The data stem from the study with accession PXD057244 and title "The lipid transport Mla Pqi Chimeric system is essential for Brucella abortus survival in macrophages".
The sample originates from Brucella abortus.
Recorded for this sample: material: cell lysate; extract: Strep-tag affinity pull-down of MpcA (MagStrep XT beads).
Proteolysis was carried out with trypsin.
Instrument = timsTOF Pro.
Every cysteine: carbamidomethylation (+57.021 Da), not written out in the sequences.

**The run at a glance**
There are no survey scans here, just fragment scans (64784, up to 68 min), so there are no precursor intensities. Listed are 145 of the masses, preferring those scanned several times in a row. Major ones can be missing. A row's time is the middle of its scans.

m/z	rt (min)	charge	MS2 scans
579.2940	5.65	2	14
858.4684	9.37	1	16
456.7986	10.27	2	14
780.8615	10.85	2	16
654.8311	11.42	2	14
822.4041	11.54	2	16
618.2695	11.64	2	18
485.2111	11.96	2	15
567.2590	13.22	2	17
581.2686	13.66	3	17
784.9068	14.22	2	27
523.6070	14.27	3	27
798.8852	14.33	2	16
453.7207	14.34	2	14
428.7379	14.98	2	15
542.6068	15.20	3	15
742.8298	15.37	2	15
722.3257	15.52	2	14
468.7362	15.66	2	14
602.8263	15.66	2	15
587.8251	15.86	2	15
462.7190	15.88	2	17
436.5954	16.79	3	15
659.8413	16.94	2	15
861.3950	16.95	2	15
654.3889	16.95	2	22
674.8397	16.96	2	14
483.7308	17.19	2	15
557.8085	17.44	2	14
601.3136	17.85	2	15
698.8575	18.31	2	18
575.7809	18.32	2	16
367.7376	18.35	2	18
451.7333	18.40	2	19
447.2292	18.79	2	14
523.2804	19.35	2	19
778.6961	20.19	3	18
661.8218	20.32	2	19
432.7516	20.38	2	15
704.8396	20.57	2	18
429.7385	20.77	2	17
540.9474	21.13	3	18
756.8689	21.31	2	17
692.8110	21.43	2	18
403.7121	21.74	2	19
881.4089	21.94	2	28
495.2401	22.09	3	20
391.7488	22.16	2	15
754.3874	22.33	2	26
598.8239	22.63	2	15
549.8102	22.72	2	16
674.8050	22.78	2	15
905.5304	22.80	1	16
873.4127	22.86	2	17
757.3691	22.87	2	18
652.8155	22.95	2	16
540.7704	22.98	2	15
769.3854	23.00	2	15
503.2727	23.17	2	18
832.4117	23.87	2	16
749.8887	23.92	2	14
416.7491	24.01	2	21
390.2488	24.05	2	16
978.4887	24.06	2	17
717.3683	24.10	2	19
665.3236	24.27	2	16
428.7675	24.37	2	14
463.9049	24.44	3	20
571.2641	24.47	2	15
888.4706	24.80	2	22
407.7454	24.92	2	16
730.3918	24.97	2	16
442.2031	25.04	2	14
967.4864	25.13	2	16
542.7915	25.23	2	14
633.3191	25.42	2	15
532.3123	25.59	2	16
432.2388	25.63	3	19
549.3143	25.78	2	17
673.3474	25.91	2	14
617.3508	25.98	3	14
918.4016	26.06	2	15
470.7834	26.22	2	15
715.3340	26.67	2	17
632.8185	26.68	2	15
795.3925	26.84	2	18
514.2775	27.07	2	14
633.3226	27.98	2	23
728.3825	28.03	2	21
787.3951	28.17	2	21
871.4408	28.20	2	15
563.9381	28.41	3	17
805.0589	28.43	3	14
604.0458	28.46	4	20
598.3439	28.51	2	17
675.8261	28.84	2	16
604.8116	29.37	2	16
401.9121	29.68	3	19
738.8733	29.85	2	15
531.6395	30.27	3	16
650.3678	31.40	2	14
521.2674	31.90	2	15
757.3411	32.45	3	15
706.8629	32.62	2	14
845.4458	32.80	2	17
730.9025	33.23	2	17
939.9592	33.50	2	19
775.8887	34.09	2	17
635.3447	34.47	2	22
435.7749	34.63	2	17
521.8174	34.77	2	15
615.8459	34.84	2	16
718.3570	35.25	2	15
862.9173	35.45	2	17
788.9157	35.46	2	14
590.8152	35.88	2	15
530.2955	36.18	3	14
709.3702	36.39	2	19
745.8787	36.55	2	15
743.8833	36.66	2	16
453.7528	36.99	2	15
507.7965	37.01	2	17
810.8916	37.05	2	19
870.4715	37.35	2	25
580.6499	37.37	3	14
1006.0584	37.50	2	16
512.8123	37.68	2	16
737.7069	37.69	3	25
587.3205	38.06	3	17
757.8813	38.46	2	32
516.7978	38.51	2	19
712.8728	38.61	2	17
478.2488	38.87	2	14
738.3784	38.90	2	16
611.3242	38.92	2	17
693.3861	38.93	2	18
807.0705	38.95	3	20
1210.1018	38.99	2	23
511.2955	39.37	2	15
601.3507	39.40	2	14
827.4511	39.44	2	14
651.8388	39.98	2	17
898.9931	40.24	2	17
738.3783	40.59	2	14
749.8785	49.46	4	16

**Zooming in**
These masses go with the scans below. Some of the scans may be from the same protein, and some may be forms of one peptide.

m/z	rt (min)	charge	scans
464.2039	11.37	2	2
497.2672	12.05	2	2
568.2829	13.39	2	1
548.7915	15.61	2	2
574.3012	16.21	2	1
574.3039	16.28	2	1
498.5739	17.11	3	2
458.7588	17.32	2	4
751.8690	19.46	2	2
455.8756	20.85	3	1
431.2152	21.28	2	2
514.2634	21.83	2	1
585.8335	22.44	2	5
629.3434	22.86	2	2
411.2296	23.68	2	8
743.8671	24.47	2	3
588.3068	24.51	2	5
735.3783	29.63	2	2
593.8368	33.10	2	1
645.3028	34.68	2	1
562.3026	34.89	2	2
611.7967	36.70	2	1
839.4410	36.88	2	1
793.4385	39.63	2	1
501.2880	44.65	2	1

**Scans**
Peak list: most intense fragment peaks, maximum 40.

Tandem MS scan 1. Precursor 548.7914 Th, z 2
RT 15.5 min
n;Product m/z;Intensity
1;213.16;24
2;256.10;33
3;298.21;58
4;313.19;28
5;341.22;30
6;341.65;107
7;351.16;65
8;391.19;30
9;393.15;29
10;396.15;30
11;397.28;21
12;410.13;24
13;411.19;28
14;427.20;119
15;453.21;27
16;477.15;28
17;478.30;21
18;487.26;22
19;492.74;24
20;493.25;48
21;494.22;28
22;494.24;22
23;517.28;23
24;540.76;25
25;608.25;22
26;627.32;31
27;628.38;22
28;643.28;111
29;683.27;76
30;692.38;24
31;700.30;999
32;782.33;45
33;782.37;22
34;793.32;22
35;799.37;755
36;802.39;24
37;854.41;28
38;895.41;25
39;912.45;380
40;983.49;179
Fragment matches: 427.20 y3 | 643.28 y5 | 700.30 y6 | 799.37 y7 | 912.45 y8 | 983.49 y9 | 298.21 b3 | 397.28 b4 | 683.27 y6-17 | 341.65 y6-18^2 | 782.33 y7-17 | 213.16 internal-IV | 341.22 internal-AIVG
Proposed sequence: IAIVGSEHDR (confidence 99%)

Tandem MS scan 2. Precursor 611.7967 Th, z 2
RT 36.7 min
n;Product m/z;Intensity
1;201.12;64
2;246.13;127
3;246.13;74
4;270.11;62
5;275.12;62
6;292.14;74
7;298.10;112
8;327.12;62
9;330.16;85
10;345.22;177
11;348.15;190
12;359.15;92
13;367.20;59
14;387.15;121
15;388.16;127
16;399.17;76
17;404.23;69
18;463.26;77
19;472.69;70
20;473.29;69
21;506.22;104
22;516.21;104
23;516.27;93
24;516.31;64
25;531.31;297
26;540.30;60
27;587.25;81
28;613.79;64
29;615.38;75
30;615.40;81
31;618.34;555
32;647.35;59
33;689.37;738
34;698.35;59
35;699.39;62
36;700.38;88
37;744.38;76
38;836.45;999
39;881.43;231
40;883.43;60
Fragment matches: 345.22 y3 | 531.31 y4 | 618.34 y5 | 689.37 y6 | 836.45 y7 | 387.15 b4 | 516.21 b5-18 | 587.25 b6-18 | 348.15 internal-AEF
Proposed sequence: ADAEFASWVAR (confidence 99%)

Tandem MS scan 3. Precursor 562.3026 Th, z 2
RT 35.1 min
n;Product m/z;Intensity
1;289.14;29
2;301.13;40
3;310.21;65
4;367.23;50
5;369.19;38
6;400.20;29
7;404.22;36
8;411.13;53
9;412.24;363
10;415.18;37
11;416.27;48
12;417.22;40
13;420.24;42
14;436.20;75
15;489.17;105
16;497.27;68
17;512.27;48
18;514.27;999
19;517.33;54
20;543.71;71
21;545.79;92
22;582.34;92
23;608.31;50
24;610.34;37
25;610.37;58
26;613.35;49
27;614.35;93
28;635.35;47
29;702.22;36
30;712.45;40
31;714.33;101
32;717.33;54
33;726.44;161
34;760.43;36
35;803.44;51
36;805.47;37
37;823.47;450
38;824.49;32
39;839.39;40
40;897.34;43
Fragment matches: 417.22 y4 | 514.27 y5 | 613.35 y6 | 726.44 y7 | 823.47 y8 | 412.24 y8^2 | 301.13 b3 | 610.34 b6 | 400.20 y4-17 | 582.34 a6 | 367.23 internal-LVPG
Proposed sequence: GGWPLVPGNAR (confidence 99%)

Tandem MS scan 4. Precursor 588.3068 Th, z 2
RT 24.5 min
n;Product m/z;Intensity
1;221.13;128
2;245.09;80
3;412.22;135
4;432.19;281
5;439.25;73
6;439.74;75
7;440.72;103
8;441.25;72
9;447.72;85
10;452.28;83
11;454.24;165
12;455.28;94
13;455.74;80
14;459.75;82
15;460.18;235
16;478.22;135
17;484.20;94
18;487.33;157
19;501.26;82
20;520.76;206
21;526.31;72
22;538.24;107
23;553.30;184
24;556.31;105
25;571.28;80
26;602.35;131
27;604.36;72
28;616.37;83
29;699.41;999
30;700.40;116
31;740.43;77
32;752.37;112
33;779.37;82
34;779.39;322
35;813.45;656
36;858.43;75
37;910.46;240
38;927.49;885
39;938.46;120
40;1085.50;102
Fragment matches: 487.33 y4 | 602.35 y5 | 699.41 y6 | 813.45 y7 | 927.49 y8 | 910.46 y8-17 | 455.74 y8-17^2 | 460.18 b4-17 | 221.13 a2 | 553.30 internal-PDLQV
Proposed sequence: TFNNPDLQVK (confidence 99%)

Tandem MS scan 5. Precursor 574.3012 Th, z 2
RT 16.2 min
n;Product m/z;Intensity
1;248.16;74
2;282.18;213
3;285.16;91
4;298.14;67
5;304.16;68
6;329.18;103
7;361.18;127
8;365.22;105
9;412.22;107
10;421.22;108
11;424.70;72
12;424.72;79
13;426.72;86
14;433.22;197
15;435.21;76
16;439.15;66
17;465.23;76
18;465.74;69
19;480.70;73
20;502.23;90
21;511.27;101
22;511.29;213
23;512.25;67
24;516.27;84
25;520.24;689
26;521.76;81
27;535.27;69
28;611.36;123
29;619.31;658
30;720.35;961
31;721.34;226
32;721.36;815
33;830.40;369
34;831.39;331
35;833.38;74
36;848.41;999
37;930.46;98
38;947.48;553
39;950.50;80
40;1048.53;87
Fragment matches: 304.16 y2 | 520.24 y4 | 619.31 y5 | 720.35 y6 | 848.41 y7 | 424.72 y7^2 | 947.48 y8 | 1048.53 y9 | 502.23 y4-18 | 830.40 y7-18 | 831.39 y7-17 | 930.46 y8-17 | 465.23 y8-18^2 | 282.18 b3-18 | 511.29 b5-18 | 329.18 internal-TVQ
Proposed sequence: VTVQTVSEER (confidence 99%)

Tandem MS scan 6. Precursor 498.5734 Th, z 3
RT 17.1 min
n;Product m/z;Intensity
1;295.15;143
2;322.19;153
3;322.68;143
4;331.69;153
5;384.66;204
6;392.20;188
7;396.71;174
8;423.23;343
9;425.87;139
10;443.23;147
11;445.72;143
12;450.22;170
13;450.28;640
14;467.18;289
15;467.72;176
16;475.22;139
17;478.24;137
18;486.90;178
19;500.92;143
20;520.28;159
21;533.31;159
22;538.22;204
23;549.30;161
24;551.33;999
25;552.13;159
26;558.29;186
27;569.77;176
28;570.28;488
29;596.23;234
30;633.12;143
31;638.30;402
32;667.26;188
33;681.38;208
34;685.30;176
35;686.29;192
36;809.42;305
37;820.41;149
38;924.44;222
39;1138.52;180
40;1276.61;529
Fragment matches: 450.28 y3 | 551.33 y4 | 809.42 y6 | 924.44 y7 | 1138.52 y9 | 569.77 y9^2 | 638.30 y10^2 | 425.87 y10^3 | 570.28 b5 | 685.30 b6 | 533.31 y4-18 | 331.69 y5-18^2
Proposed sequence: FAHDVDEETFRK (confidence 99%)

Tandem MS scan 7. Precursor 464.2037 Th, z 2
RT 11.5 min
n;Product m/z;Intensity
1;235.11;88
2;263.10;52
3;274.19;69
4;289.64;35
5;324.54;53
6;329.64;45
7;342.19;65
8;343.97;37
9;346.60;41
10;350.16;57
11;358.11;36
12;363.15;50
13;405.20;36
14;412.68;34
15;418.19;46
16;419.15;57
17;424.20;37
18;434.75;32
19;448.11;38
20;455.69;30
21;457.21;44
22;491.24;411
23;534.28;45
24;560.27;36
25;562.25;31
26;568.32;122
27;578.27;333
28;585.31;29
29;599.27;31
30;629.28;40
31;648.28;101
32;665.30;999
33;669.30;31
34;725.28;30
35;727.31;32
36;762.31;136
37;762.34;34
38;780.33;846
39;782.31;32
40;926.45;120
Fragment matches: 274.19 y2 | 491.24 y4 | 578.27 y5 | 289.64 y5^2 | 665.30 y6 | 780.33 y7 | 263.10 b2 | 560.27 y5-18 | 648.28 y6-17 | 762.31 y7-18 | 419.15 b4-18 | 235.11 a2 | 455.69 parent-17^2
Proposed sequence: FDSSGCVR (confidence 99%)

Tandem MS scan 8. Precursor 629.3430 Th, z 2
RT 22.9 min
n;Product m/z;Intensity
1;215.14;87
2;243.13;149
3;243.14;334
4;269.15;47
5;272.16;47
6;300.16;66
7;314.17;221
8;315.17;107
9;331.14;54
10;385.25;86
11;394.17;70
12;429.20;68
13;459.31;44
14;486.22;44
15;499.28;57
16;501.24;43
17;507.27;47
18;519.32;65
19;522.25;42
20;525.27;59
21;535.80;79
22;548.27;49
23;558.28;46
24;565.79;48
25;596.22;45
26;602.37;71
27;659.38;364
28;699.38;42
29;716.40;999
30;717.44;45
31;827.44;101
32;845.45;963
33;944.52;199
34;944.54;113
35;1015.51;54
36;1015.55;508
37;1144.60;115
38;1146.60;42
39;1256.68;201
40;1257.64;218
Fragment matches: 602.37 y5 | 659.38 y6 | 716.40 y7 | 845.45 y8 | 944.52 y9 | 1015.55 y10 | 1144.60 y11 | 243.14 b2 | 314.17 b3 | 699.38 y7-17 | 827.44 y8-18 | 499.28 y10-18^2 | 215.14 a2 | 300.16 internal-EAV
Proposed sequence: IEAVEGGSVIQR (confidence 99%)

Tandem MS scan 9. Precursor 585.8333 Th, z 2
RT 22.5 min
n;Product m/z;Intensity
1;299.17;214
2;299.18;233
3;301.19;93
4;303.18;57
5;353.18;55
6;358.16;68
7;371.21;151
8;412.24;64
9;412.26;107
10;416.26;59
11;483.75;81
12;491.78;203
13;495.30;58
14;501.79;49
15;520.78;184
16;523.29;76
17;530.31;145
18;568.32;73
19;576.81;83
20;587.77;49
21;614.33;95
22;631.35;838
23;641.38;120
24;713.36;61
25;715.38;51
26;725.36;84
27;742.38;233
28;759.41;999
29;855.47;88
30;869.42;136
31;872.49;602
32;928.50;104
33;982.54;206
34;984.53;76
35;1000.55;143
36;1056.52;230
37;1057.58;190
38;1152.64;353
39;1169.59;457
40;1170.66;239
Fragment matches: 303.18 y2 | 416.26 y3 | 530.31 y4 | 631.35 y5 | 759.41 y6 | 872.49 y7 | 1000.55 y8 | 1057.58 y9 | 299.17 b3 | 412.26 b4 | 614.33 y5-17 | 742.38 y6-17 | 371.21 y6-18^2 | 855.47 y7-17 | 982.54 y8-18 | 491.78 y8-18^2 | 520.78 y9-17^2 | 523.29 b5-17 | 1170.66 parent
Proposed sequence: LGQLQTNLQR (confidence 99%)

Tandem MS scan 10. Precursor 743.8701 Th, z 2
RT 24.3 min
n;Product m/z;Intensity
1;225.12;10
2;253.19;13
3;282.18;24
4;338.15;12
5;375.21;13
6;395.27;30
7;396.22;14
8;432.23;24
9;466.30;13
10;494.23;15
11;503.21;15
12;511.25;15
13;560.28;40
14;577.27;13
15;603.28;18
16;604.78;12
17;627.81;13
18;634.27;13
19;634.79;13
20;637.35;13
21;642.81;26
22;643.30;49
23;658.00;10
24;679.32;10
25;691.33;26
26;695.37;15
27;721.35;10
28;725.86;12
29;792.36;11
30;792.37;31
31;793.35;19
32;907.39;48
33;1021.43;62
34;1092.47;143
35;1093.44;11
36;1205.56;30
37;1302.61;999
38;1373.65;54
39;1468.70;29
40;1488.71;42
Fragment matches: 432.23 y3 | 560.28 y4 | 691.33 y5 | 792.37 y6 | 907.39 y7 | 1021.43 y8 | 1092.47 y9 | 1205.56 y10 | 603.28 y10^2 | 1302.61 y11 | 1373.65 y12 | 282.18 b3 | 395.27 b4 | 466.30 b5 | 695.37 b7 | 642.81 y11-18^2 | 643.30 y11-17^2 | 396.22 internal-PLAN | 511.25 internal-PLAND
Proposed sequence: LAPLANDTMQEQR (confidence 99%)

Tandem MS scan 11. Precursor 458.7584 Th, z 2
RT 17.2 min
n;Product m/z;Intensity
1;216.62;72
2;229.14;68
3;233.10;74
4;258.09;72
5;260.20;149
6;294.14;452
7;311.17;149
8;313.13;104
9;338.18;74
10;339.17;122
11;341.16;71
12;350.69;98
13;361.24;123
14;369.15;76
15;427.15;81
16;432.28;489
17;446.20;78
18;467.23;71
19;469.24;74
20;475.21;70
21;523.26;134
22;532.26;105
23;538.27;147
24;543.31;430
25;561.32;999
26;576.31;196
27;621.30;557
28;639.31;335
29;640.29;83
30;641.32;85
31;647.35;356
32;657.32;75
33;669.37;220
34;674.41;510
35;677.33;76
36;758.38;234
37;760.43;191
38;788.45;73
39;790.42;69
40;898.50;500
Fragment matches: 260.20 y2 | 361.24 y3 | 432.28 y4 | 561.32 y5 | 674.41 y6 | 788.45 y7 | 657.32 b6 | 543.31 y5-18 | 338.18 b3-18 | 339.17 b3-17 | 467.23 b4-18 | 538.27 b5-18 | 639.31 b6-18 | 640.29 b6-17
Proposed sequence: QNIEATIK (confidence 99%)

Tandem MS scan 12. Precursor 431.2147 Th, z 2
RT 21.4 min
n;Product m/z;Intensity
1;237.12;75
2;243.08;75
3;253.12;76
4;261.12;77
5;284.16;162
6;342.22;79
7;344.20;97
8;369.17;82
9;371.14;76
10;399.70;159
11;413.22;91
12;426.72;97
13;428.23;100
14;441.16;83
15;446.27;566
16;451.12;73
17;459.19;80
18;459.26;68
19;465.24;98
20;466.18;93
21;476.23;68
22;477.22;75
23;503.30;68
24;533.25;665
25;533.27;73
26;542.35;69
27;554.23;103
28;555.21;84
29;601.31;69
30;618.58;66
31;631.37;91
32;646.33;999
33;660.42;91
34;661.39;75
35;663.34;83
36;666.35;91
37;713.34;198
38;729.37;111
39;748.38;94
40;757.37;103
Fragment matches: 533.25 y4 | 646.33 y5 | 459.19 y3-17 | 729.37 y6-18
Proposed sequence: NTLGWDR (confidence 90%)

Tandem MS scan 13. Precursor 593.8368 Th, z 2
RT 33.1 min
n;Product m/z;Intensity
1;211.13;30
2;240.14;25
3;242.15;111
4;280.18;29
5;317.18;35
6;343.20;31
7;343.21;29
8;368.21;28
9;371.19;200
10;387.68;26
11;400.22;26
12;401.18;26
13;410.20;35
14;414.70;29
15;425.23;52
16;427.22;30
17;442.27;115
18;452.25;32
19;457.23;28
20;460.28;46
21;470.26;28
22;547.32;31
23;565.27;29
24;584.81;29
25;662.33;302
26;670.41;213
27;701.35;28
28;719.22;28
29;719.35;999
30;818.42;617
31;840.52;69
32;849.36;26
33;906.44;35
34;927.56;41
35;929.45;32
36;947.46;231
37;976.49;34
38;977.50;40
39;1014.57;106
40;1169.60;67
Fragment matches: 460.28 y4 | 670.41 y6 | 840.52 y8 | 927.56 y9 | 1014.57 y10 | 442.27 y4-18
Proposed sequence: ATSSGIPIELAK (confidence 85%)
Apparently also in the isolation window: AGLEVGPFNER, 2+, precursor 594.80. Ions: 371.19 b4 | 470.26 b5 | 662.33 y5 | 947.46 y8

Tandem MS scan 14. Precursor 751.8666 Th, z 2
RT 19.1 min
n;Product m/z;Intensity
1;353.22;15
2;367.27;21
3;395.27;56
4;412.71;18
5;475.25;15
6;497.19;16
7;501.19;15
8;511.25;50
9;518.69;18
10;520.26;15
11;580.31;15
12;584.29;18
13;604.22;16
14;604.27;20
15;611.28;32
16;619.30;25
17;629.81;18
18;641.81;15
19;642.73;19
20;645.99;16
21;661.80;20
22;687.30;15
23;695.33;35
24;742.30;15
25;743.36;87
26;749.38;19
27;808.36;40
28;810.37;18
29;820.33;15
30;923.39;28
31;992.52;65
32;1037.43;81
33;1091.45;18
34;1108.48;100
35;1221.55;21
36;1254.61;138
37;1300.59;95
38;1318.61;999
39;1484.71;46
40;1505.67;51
Relative to scan 10, this peptide measures about 15.99 Da heavier. Shared peaks include scan 10's b4. Moved by the same mass: scan 10's y6 to 808.36, y7 to 923.39, y8 to 1037.43, y9 to 1108.48, y10 to 1221.55.
Fragment matches: 808.36 y6 | 923.39 y7 | 1037.43 y8 | 1108.48 y9 | 1221.55 y10 | 611.28 y10^2 | 1318.61 y11 | 695.33 y12^2 | 395.27 b4 | 1091.45 y9-17 | 1254.61 y11-64 | 1300.59 y11-18 | 367.27 a4 | 743.36 parent-17^2 | 353.22 internal-APLA | 511.25 internal-PLAND
Proposed sequence: LAPLANDTM(+15.99)QEQR (confidence 99%)

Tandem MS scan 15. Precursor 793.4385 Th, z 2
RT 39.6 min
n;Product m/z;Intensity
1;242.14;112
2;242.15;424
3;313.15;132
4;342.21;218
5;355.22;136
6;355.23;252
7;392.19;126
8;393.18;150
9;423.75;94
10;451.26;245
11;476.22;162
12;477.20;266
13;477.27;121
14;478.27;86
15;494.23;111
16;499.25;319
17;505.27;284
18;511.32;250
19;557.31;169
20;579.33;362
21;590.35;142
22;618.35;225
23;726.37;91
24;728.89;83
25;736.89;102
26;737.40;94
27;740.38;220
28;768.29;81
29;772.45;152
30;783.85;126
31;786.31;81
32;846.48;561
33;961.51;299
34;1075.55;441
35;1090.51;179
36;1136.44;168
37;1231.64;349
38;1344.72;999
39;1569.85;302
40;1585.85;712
Fragment matches: 451.26 y3 | 579.33 y4 | 846.48 y7 | 423.75 y7^2 | 961.51 y8 | 1075.55 y9 | 1231.64 y11 | 1344.72 y12 | 736.89 y13^2 | 242.15 b2 | 355.23 b3 | 511.32 b5
Proposed sequence: LQIGVNDPAVQYLR (confidence 99%)

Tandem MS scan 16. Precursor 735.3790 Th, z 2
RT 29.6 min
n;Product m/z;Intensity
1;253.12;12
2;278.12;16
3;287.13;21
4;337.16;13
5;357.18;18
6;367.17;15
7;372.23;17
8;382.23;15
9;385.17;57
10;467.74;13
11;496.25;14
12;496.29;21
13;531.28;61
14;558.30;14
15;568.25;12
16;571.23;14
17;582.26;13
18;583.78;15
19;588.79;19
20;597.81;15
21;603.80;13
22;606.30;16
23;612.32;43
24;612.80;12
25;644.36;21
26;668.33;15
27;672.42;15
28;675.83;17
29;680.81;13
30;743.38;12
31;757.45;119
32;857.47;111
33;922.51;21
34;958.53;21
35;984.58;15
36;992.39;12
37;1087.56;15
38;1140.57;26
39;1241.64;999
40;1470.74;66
Fragment matches: 857.47 y7 | 958.53 y8 | 1087.56 y9 | 1241.64 y11 | 743.38 y6-17 | 612.32 y11-18^2 | 612.80 y11-17^2 | 385.17 internal-PGET
Proposed sequence: VEPGETPEETLIR (confidence 90%)

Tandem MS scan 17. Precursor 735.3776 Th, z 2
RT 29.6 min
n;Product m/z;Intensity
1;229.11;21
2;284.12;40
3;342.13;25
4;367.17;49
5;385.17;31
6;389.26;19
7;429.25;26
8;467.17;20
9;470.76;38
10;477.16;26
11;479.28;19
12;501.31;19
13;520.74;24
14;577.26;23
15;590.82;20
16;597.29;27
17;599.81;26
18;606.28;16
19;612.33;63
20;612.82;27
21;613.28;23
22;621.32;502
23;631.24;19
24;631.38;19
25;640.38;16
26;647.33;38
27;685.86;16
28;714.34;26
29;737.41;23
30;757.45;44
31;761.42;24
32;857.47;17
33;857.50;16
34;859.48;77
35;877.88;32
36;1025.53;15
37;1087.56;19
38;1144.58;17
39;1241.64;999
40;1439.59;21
Same precursor as scan 16 and at about the same time. Shared peaks include that scan's y7, y9 and y11.
Fragment matches: 631.38 y5 | 857.47 y7 | 1087.56 y9 | 1144.58 y10 | 1241.64 y11 | 621.32 y11^2 | 613.28 b6 | 470.76 y8-18^2 | 612.33 y11-18^2 | 612.82 y11-17^2 | 284.12 internal-EPG | 385.17 internal-PGET
Proposed sequence: VEPGETPEETLIR (confidence 99%)

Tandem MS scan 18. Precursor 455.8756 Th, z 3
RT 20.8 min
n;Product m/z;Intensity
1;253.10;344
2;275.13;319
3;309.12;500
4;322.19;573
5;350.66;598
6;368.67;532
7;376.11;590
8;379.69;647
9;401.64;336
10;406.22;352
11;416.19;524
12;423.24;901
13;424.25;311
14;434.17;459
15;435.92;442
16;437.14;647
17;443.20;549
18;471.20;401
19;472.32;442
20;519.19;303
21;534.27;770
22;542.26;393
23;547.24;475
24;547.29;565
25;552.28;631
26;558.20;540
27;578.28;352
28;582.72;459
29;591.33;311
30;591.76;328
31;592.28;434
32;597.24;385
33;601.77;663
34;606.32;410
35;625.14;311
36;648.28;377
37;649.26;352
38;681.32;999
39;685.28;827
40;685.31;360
Relative to scan 6, this peptide measures about 128.09 Da lighter. The peaks in common include that scan's b6. Moved by the same mass: scan 6's y3 to 322.19 (y2 here), y4 to 423.24 (y3 here), y6 to 681.32 (y5 here).
Fragment matches: 322.19 y2 | 423.24 y3 | 552.28 y4 | 681.32 y5 | 471.20 b4 | 685.28 b6 | 534.27 y4-18 | 443.20 a4
Proposed sequence: FAHDVDEETFR (confidence 99%)

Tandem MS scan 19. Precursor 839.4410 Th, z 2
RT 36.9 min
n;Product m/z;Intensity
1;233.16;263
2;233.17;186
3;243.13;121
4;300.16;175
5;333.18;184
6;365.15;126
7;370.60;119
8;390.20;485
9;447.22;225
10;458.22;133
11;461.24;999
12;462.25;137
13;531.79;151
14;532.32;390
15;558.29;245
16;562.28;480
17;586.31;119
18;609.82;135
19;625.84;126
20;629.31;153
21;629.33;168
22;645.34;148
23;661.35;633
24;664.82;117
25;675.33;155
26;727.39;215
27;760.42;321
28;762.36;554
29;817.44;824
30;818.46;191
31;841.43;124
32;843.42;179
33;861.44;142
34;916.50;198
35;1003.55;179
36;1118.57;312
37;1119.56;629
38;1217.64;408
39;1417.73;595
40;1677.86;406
Fragment matches: 333.18 y3 | 562.28 y5 | 661.35 y6 | 760.42 y7 | 817.44 y8 | 916.50 y9 | 1003.55 y10 | 1118.57 y11 | 1417.73 y14 | 390.20 b3 | 461.24 b4 | 675.33 b6 | 762.36 b7 | 861.44 b8 | 1217.64 b12 | 843.42 b8-18 | 233.16 a2 | 1677.86 parent | 243.13 internal-IE
Proposed sequence: FIEAVDSVGVVTQDAK (confidence 99%)

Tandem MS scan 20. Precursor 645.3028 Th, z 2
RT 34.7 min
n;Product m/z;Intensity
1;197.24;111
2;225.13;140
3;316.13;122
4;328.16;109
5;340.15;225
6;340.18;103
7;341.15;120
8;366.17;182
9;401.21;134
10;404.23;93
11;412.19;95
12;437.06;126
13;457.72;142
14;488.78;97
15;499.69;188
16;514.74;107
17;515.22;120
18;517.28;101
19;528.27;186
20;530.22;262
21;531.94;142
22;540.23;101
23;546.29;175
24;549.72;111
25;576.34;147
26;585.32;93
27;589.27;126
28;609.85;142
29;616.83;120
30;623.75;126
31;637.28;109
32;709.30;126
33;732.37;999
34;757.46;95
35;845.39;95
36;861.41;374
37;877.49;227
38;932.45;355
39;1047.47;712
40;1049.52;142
Fragment matches: 546.29 y4 | 732.37 y5 | 861.41 y6 | 932.45 y7 | 1047.47 y8 | 457.72 y7-18^2 | 340.15 b3-18 | 540.23 b5-18 | 316.13 internal-EW
Proposed sequence: EIDAEWEEIR (confidence 99%)

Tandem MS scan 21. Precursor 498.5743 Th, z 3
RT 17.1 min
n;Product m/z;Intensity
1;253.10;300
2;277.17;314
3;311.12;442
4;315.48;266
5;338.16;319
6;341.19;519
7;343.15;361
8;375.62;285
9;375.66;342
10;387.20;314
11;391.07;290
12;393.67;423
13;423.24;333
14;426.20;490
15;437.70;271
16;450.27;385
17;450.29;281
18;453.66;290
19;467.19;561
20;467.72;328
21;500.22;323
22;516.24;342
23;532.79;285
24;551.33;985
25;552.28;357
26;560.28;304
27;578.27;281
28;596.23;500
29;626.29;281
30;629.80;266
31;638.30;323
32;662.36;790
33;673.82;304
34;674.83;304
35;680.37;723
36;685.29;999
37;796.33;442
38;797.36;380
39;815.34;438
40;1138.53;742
The same precursor as scan 6 and at about the same time. Recurring here: that scan's b6, y3, y4, y9 and y10^2.
Fragment matches: 450.29 y3 | 551.33 y4 | 680.37 y5 | 1138.53 y9 | 638.30 y10^2 | 673.82 y11^2 | 685.29 b6 | 343.15 b6^2 | 662.36 y5-18 | 338.16 b3-18 | 796.33 b7-18
Proposed sequence: FAHDVDEETFRK (confidence 99%)

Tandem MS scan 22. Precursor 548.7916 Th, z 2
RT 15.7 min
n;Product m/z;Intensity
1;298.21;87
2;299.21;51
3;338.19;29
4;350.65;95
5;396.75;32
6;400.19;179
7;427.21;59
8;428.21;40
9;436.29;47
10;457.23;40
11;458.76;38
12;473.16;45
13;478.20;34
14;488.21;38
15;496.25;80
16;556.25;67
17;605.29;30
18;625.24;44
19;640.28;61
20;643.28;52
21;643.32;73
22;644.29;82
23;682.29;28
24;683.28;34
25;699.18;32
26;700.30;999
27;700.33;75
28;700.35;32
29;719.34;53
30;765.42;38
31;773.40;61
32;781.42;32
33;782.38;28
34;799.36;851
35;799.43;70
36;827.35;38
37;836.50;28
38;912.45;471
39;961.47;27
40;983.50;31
The same precursor as scan 1 and at about the same time. Recurring here: scan 1's b3, y3, y5, y6, y7, y8 and y9.
Fragment matches: 427.21 y3 | 556.25 y4 | 643.28 y5 | 700.30 y6 | 350.65 y6^2 | 799.36 y7 | 400.19 y7^2 | 912.45 y8 | 983.50 y9 | 298.21 b3 | 682.29 y6-18 | 683.28 y6-17 | 436.29 b5-18
Proposed sequence: IAIVGSEHDR (confidence 99%)

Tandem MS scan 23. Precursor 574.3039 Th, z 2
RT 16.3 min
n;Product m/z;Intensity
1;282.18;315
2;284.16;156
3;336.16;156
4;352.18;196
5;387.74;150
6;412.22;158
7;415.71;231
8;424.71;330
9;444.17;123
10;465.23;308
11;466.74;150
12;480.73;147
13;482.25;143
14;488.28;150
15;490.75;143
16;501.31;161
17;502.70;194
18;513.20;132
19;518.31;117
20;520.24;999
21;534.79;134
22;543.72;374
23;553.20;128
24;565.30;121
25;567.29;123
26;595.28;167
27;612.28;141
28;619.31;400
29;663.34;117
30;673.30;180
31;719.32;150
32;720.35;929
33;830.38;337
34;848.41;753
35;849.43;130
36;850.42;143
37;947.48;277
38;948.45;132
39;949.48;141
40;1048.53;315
The same precursor as scan 5 and at about the same time. The peaks in common include that scan's y4, y5, y6, y7, y7^2, y8 and y9.
Fragment matches: 520.24 y4 | 619.31 y5 | 720.35 y6 | 848.41 y7 | 424.71 y7^2 | 947.48 y8 | 1048.53 y9 | 415.71 y7-18^2 | 465.23 y8-18^2 | 282.18 b3-18 | 565.30 parent-18^2
Proposed sequence: VTVQTVSEER (confidence 99%)

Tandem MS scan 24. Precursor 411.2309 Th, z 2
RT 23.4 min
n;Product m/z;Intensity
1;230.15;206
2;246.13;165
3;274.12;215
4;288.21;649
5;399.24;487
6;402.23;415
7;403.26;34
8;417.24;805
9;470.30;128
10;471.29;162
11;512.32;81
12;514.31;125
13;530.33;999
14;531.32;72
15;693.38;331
Fragment matches: -
Proposed sequence: no peptide assigned

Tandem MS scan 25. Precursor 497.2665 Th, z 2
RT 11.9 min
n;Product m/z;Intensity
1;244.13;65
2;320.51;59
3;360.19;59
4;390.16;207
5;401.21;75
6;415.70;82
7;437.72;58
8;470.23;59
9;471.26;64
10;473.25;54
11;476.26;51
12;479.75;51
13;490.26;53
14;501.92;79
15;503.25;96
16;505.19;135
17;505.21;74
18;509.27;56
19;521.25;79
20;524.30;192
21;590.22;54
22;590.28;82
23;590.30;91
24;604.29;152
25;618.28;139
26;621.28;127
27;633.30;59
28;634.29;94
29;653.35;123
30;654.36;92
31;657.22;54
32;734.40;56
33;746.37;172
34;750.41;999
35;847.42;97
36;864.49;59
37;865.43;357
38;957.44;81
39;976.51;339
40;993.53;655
Fragment matches: 524.30 y4 | 653.35 y5 | 750.41 y6 | 865.43 y7 | 470.23 b4 | 746.37 b6 | 847.42 b7 | 415.70 b7-17^2 | 993.53 parent | 503.25 internal-PEYL | 505.19 internal-DPEY | 604.29 internal-PEYLT
Proposed sequence: KDPEYLTK (confidence 99%)

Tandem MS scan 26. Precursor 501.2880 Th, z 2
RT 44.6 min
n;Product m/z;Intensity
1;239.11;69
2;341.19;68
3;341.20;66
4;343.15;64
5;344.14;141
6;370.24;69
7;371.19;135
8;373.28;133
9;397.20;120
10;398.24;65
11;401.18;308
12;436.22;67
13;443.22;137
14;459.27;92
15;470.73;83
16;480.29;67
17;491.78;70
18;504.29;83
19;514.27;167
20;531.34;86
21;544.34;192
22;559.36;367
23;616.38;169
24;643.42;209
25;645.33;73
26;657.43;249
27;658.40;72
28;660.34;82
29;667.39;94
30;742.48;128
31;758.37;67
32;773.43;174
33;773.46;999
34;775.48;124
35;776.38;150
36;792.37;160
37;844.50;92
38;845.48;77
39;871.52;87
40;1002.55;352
Fragment matches: 373.28 y3 | 559.36 y4 | 773.46 y6 | 344.14 b3 | 443.22 b4 | 401.18 internal-DVW | 514.27 internal-LDVW
Proposed sequence: DLDVWLLK (confidence 95%)

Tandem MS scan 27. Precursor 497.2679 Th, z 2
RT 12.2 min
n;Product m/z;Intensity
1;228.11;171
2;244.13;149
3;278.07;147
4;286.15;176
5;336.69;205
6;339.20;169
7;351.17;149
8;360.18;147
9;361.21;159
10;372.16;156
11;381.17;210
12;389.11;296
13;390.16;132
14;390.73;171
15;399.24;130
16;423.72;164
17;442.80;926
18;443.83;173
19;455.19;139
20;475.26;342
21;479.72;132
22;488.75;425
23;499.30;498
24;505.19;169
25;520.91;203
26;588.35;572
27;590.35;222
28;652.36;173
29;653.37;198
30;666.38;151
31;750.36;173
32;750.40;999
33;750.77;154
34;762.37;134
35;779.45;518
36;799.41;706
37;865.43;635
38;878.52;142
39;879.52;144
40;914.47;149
Fragment matches: 750.40 y6 | 865.43 y7 | 244.13 b2 | 488.75 parent-17^2 | 505.19 internal-DPEY
Proposed sequence: KDPEYLTK (confidence 85%)

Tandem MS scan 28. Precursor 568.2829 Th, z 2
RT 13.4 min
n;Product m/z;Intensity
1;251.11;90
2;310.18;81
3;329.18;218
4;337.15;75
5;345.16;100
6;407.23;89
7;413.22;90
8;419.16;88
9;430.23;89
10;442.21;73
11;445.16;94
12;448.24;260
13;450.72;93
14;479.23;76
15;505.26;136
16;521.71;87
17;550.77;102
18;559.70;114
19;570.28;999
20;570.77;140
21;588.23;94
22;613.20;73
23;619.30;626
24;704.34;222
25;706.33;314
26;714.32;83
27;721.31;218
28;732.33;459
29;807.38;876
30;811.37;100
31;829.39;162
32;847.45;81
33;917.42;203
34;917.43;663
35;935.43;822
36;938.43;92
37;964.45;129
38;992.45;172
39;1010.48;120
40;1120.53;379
Fragment matches: 448.24 y3 | 619.30 y5 | 706.33 y6 | 807.38 y7 | 935.43 y8 | 329.18 b3 | 430.23 b4 | 345.16 y6-17^2 | 917.43 y8-18
Proposed sequence: SIQTSGNCIR (confidence 99%)

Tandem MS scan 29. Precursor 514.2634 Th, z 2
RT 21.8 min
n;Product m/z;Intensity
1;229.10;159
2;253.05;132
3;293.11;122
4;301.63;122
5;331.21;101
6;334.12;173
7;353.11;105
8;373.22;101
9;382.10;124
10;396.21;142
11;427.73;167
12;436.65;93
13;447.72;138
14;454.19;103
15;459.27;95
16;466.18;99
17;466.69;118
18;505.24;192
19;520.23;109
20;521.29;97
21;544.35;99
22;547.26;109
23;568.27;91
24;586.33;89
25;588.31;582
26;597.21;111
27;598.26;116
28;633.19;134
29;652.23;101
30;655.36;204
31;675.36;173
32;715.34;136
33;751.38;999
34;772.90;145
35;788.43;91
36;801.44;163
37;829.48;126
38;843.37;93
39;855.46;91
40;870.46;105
Fragment matches: 331.21 y3 | 459.27 y4 | 588.31 y5 | 751.38 y6
Proposed sequence: YLYEQVGR (confidence 85%)

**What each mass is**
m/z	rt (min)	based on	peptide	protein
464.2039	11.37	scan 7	FDSSGCVR	Peptidoglycan-binding protein, hypothetical (Q57DY7)
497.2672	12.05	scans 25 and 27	KDPEYLTK	Peptidoglycan-binding protein, hypothetical (Q57DY7)
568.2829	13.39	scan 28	SIQTSGNCIR	cysI
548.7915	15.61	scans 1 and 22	IAIVGSEHDR	cysI
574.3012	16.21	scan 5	VTVQTVSEER	DNA polymerase III subunit chi (Q57E50)
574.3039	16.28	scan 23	VTVQTVSEER	DNA polymerase III subunit chi (Q57E50)
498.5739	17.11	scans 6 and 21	FAHDVDEETFRK	lpxC
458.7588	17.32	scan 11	QNIEATIK	Peptidoglycan-binding protein, hypothetical (Q57DY7)
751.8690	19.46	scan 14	LAPLANDTM(+15.99)QEQR	Peptidoglycan-binding protein, hypothetical (Q57DY7)
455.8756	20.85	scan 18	FAHDVDEETFR	lpxC
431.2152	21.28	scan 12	NTLGWDR	Peptidoglycan-binding protein, hypothetical (Q57DY7)
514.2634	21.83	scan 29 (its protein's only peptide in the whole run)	YLYEQVGR	Acetyltransferase, GNAT family (Q57D75) (rests on one peptide)
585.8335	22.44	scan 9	LGQLQTNLQR	Peptidoglycan-binding protein, hypothetical (Q57DY7)
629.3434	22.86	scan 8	IEAVEGGSVIQR	Peptidoglycan-binding protein, hypothetical (Q57DY7)
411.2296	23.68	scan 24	unknown	-
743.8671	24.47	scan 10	LAPLANDTMQEQR	Peptidoglycan-binding protein, hypothetical (Q57DY7)
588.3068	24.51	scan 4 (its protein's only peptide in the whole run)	TFNNPDLQVK	DUF3126 family protein (Q57CN2) (rests on one peptide)
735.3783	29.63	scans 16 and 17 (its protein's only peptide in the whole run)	VEPGETPEETLIR	8-oxo-dGTP diphosphatase (Q57AW0) (rests on one peptide)
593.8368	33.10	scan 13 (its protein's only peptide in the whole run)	ATSSGIPIELAK	Thioesterase domain-containing protein (Q57BE4) (rests on one peptide)
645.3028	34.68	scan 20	EIDAEWEEIR	cysI
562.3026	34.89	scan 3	GGWPLVPGNAR	Peptidoglycan-binding protein, hypothetical (Q57DY7)
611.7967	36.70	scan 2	ADAEFASWVAR	cysI
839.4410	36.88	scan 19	FIEAVDSVGVVTQDAK	lpxC
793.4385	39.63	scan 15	LQIGVNDPAVQYLR	Peptidoglycan-binding protein, hypothetical (Q57DY7)
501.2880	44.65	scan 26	DLDVWLLK	Peptidoglycan-binding protein, hypothetical (Q57DY7)

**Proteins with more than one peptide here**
- Scans 1, 2, 20, 22 and 28: 4 peptides of CysI, sulfite reductase (NADPH) hemoprotein beta-component (cysI, Q57FJ6). These scans cover residues 115-124, 168-177, 266-275 and 314-324 of its 556 residues.
- Scans 3, 7, 8, 9, 10, 11, 12, 14, 15, 25, 26 and 27: 10 peptides of Peptidoglycan-binding protein, hypothetical (BruAb1_0779, Q57DY7). These scans cover residues 99-123, 181-203, 214-225, 270-277, 347-354 and 360-382 of its 433 residues.
- Scans 6, 18, 19 and 21: 3 peptides of UDP-3-O-acyl-N-acetylglucosamine deacetylase (lpxC, Q57C85). These scans cover residues 111-126 and 171-182 of its 286 residues.